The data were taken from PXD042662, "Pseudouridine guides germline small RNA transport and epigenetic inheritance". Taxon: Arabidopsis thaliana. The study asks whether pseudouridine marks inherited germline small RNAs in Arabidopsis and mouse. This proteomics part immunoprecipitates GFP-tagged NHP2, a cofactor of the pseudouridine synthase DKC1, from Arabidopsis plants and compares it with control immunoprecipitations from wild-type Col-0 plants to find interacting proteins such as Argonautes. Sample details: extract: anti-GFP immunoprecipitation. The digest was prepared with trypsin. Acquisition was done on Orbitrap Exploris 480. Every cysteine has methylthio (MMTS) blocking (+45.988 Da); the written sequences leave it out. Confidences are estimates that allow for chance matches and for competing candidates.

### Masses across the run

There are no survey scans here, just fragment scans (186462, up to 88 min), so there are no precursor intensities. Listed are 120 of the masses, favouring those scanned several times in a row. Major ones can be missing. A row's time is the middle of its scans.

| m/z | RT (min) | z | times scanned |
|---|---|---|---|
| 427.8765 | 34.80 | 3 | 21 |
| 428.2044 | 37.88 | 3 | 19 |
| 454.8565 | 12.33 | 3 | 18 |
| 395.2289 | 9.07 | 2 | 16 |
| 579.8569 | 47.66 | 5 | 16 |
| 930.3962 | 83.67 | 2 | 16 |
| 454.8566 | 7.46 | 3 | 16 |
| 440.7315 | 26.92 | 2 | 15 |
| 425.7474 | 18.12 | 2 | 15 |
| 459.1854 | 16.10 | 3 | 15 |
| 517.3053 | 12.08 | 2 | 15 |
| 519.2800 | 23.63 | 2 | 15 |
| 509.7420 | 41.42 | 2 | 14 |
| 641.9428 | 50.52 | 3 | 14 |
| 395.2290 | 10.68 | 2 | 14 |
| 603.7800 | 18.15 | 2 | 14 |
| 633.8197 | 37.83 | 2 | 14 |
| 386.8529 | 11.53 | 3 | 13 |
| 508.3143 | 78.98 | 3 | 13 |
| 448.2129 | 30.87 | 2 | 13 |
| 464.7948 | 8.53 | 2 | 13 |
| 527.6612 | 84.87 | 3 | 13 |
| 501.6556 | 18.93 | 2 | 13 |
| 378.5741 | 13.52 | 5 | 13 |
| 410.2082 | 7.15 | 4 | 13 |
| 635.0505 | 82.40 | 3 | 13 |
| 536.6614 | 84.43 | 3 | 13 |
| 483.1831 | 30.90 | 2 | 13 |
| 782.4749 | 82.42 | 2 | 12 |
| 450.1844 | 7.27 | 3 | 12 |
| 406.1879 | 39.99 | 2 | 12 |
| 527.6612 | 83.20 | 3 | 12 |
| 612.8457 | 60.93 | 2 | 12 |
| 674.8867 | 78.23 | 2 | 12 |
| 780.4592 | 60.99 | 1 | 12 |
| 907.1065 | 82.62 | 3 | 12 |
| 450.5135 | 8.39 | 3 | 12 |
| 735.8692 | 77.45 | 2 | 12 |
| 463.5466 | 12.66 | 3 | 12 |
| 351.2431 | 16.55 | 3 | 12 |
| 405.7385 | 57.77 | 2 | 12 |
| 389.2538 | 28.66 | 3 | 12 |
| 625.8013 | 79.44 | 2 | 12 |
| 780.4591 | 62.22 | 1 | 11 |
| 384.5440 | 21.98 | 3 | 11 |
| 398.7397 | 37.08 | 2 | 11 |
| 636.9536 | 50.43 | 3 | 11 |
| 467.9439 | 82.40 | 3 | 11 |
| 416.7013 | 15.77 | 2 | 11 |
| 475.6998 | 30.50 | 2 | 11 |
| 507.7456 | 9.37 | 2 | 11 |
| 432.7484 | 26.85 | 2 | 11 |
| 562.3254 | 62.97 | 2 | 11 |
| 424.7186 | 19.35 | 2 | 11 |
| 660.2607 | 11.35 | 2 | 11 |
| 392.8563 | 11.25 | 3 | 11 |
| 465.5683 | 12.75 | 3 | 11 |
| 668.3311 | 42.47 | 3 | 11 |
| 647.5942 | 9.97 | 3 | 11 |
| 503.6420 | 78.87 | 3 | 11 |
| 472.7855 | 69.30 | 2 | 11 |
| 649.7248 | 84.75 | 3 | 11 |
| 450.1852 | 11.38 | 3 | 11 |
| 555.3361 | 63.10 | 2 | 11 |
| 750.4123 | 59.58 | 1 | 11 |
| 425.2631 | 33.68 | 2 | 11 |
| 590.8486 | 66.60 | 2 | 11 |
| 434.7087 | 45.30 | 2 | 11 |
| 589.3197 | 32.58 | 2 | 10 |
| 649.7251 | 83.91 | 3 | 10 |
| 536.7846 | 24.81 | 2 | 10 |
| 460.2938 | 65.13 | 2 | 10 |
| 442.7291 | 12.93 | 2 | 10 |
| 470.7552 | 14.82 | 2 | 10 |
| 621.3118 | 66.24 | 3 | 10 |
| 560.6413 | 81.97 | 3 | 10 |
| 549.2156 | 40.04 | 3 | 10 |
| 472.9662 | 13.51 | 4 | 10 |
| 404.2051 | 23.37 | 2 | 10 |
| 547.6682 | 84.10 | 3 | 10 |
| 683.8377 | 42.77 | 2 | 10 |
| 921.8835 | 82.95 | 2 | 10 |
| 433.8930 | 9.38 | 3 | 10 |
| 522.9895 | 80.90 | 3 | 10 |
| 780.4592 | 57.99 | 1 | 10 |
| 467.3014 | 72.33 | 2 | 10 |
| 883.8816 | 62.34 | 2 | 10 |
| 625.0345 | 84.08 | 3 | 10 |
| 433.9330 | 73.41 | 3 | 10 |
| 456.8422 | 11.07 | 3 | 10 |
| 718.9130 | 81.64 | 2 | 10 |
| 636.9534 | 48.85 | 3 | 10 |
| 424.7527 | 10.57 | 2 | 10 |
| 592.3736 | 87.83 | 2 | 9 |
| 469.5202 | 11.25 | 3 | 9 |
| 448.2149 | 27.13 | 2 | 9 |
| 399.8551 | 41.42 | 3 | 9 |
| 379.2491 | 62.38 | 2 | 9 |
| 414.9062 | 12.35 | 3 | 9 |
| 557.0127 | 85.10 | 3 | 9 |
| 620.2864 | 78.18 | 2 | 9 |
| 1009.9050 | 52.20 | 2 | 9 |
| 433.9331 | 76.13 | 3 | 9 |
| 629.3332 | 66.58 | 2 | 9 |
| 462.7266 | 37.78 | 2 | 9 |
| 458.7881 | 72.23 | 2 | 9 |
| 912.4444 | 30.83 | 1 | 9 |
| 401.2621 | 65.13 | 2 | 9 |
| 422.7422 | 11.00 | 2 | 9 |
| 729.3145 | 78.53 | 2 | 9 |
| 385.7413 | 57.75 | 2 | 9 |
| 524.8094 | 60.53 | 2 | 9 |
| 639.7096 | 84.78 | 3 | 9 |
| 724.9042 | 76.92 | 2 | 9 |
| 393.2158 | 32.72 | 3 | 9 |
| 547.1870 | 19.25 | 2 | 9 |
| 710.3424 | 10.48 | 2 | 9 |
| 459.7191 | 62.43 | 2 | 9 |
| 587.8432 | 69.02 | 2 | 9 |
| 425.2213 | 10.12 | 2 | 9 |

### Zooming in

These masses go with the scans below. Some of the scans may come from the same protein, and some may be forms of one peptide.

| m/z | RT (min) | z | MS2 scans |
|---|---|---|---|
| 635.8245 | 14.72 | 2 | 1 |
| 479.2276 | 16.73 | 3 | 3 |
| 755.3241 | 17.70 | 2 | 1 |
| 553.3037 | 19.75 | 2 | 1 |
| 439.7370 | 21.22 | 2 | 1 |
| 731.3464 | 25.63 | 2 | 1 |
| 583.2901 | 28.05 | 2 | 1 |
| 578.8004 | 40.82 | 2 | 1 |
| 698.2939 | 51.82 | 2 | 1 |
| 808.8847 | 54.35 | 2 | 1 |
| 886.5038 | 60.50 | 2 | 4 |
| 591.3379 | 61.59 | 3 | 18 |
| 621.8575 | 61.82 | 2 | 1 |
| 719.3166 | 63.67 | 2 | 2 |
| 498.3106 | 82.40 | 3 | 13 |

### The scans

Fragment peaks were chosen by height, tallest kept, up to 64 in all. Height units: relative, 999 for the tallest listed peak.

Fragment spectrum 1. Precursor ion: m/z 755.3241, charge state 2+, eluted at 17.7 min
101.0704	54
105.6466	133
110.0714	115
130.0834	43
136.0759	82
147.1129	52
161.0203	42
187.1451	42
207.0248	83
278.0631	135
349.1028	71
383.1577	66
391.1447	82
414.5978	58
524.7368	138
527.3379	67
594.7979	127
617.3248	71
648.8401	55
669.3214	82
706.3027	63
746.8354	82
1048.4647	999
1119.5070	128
Potential peptides:
1) CGALAPSGTSSGANDR - 0.90
From: Transcription initiation factor TFIID subunit 15b (TAF15B, Q94KD0)
Identified fragments:
mz,ion
1048.46,y11
524.74,y11++
278.06,b3
1119.51,y12
207.02,b2
391.14,b4
706.30,y7

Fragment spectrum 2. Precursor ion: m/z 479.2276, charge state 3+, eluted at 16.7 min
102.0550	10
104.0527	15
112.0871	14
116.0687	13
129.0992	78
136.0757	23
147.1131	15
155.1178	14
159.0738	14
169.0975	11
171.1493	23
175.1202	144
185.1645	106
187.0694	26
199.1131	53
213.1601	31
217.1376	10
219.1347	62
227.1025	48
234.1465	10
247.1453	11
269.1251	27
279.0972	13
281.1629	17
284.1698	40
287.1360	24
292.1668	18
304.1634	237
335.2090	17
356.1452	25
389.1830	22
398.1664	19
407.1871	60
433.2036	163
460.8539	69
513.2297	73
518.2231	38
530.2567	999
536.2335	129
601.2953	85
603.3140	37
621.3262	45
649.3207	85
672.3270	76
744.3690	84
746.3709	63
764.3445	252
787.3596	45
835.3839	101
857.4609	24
Potential peptides:
1) KYDEIDAAPEER - 0.99
From: Elongation factor Tu, chloroplastic (TUFA, P17745)
Identified fragments:
mz,ion
530.26,y4
764.34,b6
304.16,y2
433.20,y3
175.12,y1
536.23,b4
835.38,b7
601.30,y5
649.32,b5
672.33,y6
513.23,y4-NH3
407.19,b3
227.10,int PE
621.33,a5
787.36,y7
518.22,b4-H2O
187.07,int DA
356.15,int PEE
287.14,y2-NH3
136.08,imm(Y)
389.18,b3-H2O
292.17,b2
112.09,imm(R-NH3)
279.10,int YD
169.10,int AP
102.06,imm(E)

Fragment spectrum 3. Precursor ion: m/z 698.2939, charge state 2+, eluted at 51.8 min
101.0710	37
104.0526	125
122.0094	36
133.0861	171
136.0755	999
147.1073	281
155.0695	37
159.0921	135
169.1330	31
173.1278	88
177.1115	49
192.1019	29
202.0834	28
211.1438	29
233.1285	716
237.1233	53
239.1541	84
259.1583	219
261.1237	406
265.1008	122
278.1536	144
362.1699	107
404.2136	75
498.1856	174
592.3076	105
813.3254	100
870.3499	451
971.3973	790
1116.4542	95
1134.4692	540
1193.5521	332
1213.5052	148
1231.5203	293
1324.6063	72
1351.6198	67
Potential peptides:
1) YPYTGSLDCAMK via the M+1 peak - 0.99
From: Mitochondrial dicarboxylate/tricarboxylate transporter DTC (DTC, Q9C5M0)
Identified fragments:
mz,ion
136.08,imm(Y)
971.40,y9
233.13,a2
1134.47,y10
870.35,y8
261.12,b2
1231.52,y11
498.19,y4
1213.51,y11-H2O
278.15,y2
104.05,imm(M)
362.17,int PYT
813.33,y7
1116.45,y10-H2O

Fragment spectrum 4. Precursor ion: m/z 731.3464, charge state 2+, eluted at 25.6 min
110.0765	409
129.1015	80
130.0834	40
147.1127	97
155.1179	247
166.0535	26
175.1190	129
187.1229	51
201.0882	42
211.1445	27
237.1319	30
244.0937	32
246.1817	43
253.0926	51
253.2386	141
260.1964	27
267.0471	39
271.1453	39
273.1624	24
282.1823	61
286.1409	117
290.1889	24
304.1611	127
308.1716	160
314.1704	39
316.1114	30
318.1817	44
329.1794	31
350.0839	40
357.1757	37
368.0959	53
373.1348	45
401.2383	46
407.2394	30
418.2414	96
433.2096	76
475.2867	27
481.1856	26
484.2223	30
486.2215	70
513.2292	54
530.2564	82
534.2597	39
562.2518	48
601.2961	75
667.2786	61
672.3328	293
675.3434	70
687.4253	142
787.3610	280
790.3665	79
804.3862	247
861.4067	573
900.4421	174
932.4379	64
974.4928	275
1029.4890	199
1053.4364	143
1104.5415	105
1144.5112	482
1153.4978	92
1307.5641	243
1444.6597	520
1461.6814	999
Relative to scan 2, the neutral mass is about 26.02 Da heavier. The peaks in common include scan 2's y1, y2, y4, y5, y6 and y7. Shifted by that mass: that scan's b2 to 318.18, b3 to 433.21, b4 to 562.25, b5 to 675.34, b6 to 790.37.
Potential peptides:
1) (+26.02)-KYDEIDAAPEER - 0.90
From: Elongation factor Tu, chloroplastic (TUFA, P17745)
Identified fragments:
mz,ion
1461.68,prec
861.41,b7
1144.51,y10
672.33,y6
787.36,y7
155.12,b1
1307.56,y11
1029.49,b9
900.44,y8
175.12,y1
304.16,y2
530.26,y4
790.37,b6
433.21,b3
601.30,y5
675.34,b5
932.44,b8
513.23,y4-NH3
562.25,b4
318.18,b2
534.26,a4
290.19,a2

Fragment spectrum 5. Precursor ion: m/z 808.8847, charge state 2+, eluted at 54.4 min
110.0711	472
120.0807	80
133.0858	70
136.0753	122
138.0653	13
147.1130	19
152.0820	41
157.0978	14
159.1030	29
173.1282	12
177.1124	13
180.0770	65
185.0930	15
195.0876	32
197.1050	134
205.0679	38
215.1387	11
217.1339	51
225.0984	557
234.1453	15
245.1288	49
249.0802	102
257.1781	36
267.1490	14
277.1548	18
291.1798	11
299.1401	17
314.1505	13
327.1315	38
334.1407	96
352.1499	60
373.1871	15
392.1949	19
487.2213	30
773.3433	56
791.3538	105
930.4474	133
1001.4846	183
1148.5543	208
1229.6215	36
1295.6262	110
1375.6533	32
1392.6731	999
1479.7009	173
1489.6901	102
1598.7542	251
Potential peptides:
1) HSPFFAGYRPQFY - 0.99
From: Elongation factor Tu, chloroplastic (TUFA, P17745)
Identified fragments:
mz,ion
1392.67,y11
225.10,b2
110.07,imm(H)
1148.55,y9
1001.48,y8
1479.70,y12
197.11,a2
930.45,y7
136.08,imm(Y)
1295.63,y10
120.08,imm(F)
217.13,int PF-CO
245.13,int PF
1375.65,y11-NH3
392.19,int PFF
185.09,int SP
373.19,int PQF
157.10,int SP-CO

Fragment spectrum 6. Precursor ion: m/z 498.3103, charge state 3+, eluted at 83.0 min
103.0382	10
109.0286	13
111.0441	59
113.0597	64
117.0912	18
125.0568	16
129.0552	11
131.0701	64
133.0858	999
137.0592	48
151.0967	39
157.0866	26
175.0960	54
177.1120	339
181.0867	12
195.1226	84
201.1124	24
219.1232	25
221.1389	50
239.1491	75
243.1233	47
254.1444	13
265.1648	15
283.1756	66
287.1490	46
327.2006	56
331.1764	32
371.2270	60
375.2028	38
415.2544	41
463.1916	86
Potential peptides: unassigned

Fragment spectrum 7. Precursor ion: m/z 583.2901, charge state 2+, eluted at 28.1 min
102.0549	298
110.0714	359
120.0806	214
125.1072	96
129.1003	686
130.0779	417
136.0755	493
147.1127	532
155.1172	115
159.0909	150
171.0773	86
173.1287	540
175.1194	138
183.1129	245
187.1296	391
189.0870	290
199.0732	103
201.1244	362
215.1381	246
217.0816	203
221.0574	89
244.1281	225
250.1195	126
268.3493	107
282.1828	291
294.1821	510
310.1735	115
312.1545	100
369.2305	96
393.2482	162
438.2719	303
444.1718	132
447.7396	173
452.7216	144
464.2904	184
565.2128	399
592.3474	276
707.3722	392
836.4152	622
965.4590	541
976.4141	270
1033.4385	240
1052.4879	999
Potential peptides:
1) LSEEDQAVFK - 0.99
From: Translationally-controlled tumor protein 1 (TCTP1, P31265)
Identified fragments:
mz,ion
1052.49,y9
836.42,y7
965.46,y8
173.13,a2
147.11,y1
294.18,y2
707.37,y6
201.12,b2
102.05,imm(E)
189.09,int SE-CO
592.35,y5
183.11,b2-H2O
120.08,imm(F)
217.08,int SE
464.29,y4
393.25,y3
444.17,int EDQA
199.07,int SE-H2O
312.15,b3-H2O

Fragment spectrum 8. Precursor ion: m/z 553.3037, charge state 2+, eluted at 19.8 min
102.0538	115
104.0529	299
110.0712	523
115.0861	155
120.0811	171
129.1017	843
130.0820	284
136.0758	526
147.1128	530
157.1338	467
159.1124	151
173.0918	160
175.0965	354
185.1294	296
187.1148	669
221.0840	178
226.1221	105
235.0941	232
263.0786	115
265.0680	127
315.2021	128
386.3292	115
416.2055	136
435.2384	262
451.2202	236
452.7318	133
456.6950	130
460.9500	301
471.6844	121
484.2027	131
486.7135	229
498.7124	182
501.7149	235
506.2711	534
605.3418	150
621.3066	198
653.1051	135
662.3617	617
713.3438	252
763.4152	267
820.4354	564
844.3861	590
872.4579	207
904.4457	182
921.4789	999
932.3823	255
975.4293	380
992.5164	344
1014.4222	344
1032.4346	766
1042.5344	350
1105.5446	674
Potential peptides:
1) IATGTGVAPYR - 0.99
From: Ferredoxin--NADP reductase, root isozyme 1, chloroplastic (RFNR1, Q9M0V6) (or a close relative)
Identified fragments:
mz,ion
921.48,y9
662.36,y6
820.44,y8
506.27,y4
136.08,imm(Y)
157.13,a2
992.52,y10
185.13,b2
763.42,y7
435.24,y3
904.45,y9-NH3
605.34,y5
452.73,y9-NH3++

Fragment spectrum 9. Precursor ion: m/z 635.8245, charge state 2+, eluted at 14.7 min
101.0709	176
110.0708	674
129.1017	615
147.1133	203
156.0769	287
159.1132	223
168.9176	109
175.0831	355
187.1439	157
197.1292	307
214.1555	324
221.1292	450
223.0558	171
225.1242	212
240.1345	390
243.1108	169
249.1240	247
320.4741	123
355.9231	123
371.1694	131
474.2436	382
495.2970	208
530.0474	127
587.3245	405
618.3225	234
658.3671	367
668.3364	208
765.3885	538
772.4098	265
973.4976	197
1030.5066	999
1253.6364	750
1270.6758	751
Potential peptides:
1) TFEKPSPIQSH - 0.99
From: DEAD-box ATP-dependent RNA helicase 5 (RH5, Q9C551)
Identified fragments:
mz,ion
110.07,imm(H)
765.39,y7
221.13,a2
156.08,y1
249.12,b2
668.34,y6
101.07,imm(Q)
243.11,y2
371.17,y3

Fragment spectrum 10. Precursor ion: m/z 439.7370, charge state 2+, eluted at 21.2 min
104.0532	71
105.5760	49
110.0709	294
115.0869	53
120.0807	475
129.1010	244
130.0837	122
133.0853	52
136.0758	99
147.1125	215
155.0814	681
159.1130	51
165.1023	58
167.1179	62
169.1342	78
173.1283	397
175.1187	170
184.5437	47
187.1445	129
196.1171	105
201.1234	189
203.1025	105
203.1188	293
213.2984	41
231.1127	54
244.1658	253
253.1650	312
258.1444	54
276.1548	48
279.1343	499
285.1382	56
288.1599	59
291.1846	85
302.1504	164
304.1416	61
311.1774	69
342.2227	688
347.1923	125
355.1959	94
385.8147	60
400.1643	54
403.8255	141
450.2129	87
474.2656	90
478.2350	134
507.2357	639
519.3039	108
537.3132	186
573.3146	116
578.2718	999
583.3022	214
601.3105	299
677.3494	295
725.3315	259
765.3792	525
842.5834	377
Potential peptides:
1) ISVTMAEK - 0.95
From: Transcription initiation factor TFIID subunit 15b (TAF15B, Q94KD0)
Identified fragments:
mz,ion
765.38,y7
173.13,a2
129.10,y1-H2O
147.11,y1
201.12,b2
478.24,y4
347.19,y3
130.08,y1-NH3
104.05,imm(M)
258.14,y2-H2O
276.15,y2

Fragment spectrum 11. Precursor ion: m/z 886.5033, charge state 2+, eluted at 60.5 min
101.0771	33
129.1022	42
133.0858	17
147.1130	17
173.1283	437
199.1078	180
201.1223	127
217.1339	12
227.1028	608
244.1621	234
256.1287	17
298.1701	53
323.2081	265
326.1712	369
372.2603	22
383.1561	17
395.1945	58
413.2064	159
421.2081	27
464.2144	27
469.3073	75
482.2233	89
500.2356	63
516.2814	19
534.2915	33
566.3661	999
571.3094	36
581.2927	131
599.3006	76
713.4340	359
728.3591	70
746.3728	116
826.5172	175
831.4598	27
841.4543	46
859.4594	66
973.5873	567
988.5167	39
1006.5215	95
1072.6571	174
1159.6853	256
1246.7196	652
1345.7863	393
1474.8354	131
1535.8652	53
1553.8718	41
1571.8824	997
Potential peptides:
1) TVPEVSSVFIFPPKPK - 0.99
Identified fragments:
mz,ion
566.37,y5
1571.88,y14
1246.72,y11
227.10,int PE
973.59,y8
173.13,a2
1345.79,y12
326.17,int VPE
713.43,y6
323.21,int PPK
1159.69,y10
244.16,y2
199.11,int PE-CO
826.52,y7
1072.66,y9
1474.84,y13
201.12,b2
599.30,int PEVSSV
500.24,int PEVSS
129.10,y1-H2O
1553.87,y14-H2O
421.21,int SSVF
372.26,y3
147.11,y1

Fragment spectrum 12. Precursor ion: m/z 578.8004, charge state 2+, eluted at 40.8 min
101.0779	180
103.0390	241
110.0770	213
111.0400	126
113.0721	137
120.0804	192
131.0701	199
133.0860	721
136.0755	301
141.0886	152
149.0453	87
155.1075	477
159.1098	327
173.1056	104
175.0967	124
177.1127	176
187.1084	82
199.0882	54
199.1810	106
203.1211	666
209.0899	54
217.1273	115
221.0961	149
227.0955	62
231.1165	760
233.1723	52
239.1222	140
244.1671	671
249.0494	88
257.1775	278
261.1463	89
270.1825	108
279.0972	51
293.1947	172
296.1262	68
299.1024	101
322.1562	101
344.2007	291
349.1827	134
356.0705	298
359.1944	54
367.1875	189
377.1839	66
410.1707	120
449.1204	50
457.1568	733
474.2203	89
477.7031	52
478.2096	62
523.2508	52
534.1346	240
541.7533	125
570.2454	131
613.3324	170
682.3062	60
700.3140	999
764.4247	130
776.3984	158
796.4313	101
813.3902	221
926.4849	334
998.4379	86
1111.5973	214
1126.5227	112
Potential peptides:
1) VMLLPEDDPK - 0.99
From: Ferredoxin--NADP reductase, root isozyme 1, chloroplastic (RFNR1, Q9M0V6)
Identified fragments:
mz,ion
700.31,y6
231.12,b2
457.16,int PEDD
244.17,y2
203.12,a2
926.48,y8
344.20,b3
474.22,y4
682.31,y6-H2O
359.19,y3

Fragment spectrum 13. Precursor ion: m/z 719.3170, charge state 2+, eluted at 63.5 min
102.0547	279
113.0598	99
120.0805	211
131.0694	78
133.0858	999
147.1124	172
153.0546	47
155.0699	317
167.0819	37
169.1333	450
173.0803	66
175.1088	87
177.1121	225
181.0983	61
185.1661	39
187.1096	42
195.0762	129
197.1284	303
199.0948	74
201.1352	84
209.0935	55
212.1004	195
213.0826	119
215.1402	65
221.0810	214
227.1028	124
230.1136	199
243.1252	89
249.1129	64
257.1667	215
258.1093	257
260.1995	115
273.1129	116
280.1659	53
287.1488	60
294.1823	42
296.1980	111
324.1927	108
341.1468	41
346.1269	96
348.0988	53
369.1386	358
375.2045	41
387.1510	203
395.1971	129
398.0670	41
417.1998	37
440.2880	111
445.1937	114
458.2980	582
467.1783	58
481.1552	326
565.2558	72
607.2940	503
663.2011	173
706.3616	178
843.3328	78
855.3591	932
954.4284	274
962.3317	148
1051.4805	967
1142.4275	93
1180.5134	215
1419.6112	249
Potential peptides:
1) QEEPVCVCPTLK - 0.99
From: 2S seed storage protein 3 (AT2S3, P15459)
Identified fragments:
mz,ion
1051.48,y9
855.36,y7
458.30,y4
607.29,y5
169.13,int PV-CO
369.14,b3-H2O
197.13,int PV
102.05,imm(E)
954.43,y8
258.11,b2
1180.51,y10
387.15,b3
230.11,a2
706.36,y6
147.11,y1
962.33,b8-H2O
227.10,int EP
260.20,y2
445.19,int PVCV
440.29,y4-H2O
346.13,int PVC
565.26,b5-H2O
215.14,int TL
467.18,b4-NH3
209.09,int EP-H2O
398.07,int CVC

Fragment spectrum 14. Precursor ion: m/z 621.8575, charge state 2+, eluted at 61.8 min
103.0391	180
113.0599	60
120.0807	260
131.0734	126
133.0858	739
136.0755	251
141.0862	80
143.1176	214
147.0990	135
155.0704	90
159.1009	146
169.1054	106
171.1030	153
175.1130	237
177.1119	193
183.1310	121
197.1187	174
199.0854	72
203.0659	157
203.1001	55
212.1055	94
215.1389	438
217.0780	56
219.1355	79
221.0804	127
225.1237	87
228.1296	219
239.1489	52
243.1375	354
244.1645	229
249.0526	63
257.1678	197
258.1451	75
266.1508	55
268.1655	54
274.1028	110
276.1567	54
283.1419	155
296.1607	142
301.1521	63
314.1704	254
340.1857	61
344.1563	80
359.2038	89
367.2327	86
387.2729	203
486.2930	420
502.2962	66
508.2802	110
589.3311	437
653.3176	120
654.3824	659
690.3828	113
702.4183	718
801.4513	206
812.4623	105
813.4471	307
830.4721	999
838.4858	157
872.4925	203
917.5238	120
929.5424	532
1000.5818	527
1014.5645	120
Potential peptides:
1) ELAVQISDVLR - 0.99
From: DEAD-box ATP-dependent RNA helicase 5 (RH5, Q9C551)
Identified fragments:
mz,ion
830.47,y7
702.42,y6
654.38,b6
929.54,y8
1000.58,y9
215.14,a2
589.33,y5
243.14,b2
813.45,y7-NH3
314.17,b3
387.27,y3
203.07,int SD
296.16,b3-H2O
812.46,y7-H2O
225.12,b2-H2O
502.30,y4

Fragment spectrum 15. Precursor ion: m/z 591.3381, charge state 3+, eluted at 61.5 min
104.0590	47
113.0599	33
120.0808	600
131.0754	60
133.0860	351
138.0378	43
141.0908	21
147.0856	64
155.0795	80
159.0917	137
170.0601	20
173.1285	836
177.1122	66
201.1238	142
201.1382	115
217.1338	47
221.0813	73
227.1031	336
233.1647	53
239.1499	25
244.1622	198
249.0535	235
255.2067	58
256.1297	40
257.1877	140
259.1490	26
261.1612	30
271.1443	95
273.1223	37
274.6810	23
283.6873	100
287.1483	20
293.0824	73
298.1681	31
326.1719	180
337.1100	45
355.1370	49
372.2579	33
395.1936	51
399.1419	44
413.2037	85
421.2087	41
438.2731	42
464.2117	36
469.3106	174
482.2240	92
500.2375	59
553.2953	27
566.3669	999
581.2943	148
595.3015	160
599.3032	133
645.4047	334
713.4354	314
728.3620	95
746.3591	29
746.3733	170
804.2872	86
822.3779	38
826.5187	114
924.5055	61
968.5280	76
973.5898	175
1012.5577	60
Same neutral mass as scan 11, at another charge. The peaks in common include scan 11's b2, y3, y5, y6, y7 and y8.
Potential peptides:
1) TVPEVSSVFIFPPKPK - 0.99
Identified fragments:
mz,ion
566.37,y5
173.13,a2
120.08,imm(F)
227.10,int PE
713.44,y6
326.17,int VPE
973.59,y8
469.31,y4
201.12,b2
599.30,int PEVSSV
826.52,y7
283.69,y5++
413.20,int PEVS
500.24,int PEVSS
233.16,int FI-CO
421.21,int SSVF
372.26,y3
261.16,int FI

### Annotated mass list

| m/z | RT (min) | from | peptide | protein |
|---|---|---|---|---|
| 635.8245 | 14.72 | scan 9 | TFEKPSPIQSH | RH5 |
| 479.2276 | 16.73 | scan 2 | KYDEIDAAPEER | TUFA |
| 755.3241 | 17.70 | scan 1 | CGALAPSGTSSGANDR | TAF15B |
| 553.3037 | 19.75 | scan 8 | IATGTGVAPYR | RFNR1 (or a close relative) |
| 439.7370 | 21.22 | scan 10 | ISVTMAEK | TAF15B |
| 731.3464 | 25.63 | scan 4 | (+26.02)-KYDEIDAAPEER | TUFA |
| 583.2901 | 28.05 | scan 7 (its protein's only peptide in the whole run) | LSEEDQAVFK | TCTP1 (rests on one peptide) |
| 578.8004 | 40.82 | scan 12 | VMLLPEDDPK | RFNR1 |
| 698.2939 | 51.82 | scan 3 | YPYTGSLDCAMK via the M+1 peak | DTC |
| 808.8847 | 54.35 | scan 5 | HSPFFAGYRPQFY | TUFA |
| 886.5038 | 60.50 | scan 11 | TVPEVSSVFIFPPKPK | - |
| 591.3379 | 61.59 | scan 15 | TVPEVSSVFIFPPKPK | - |
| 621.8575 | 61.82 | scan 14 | ELAVQISDVLR | RH5 |
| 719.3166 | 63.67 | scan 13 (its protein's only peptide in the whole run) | QEEPVCVCPTLK | AT2S3 (rests on one peptide) |
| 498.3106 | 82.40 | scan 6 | unassigned | - |

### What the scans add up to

- Scans 1 and 10: 2 peptides of Transcription initiation factor TFIID subunit 15b (TAF15B, Q94KD0). These scans cover residues 109-124 and 364-371 of its 422 residues.
- Scans 2, 4 and 5: 2 peptides of Elongation factor Tu, chloroplastic (TUFA, P17745). These scans cover residues 113-124 and 397-409 of its 476 residues.
- Scans 8 and 12: 2 peptides of Ferredoxin--NADP reductase, root isozyme 1, chloroplastic (RFNR1, Q9M0V6). These scans cover residues 218-227 and 233-243 of its 378 residues. 1 of the peptides could also come from a close relative.
- Scans 9 and 14: 2 peptides of DEAD-box ATP-dependent RNA helicase 5 (RH5, Q9C551). These scans cover residues 133-143 and 202-212 of its 537 residues.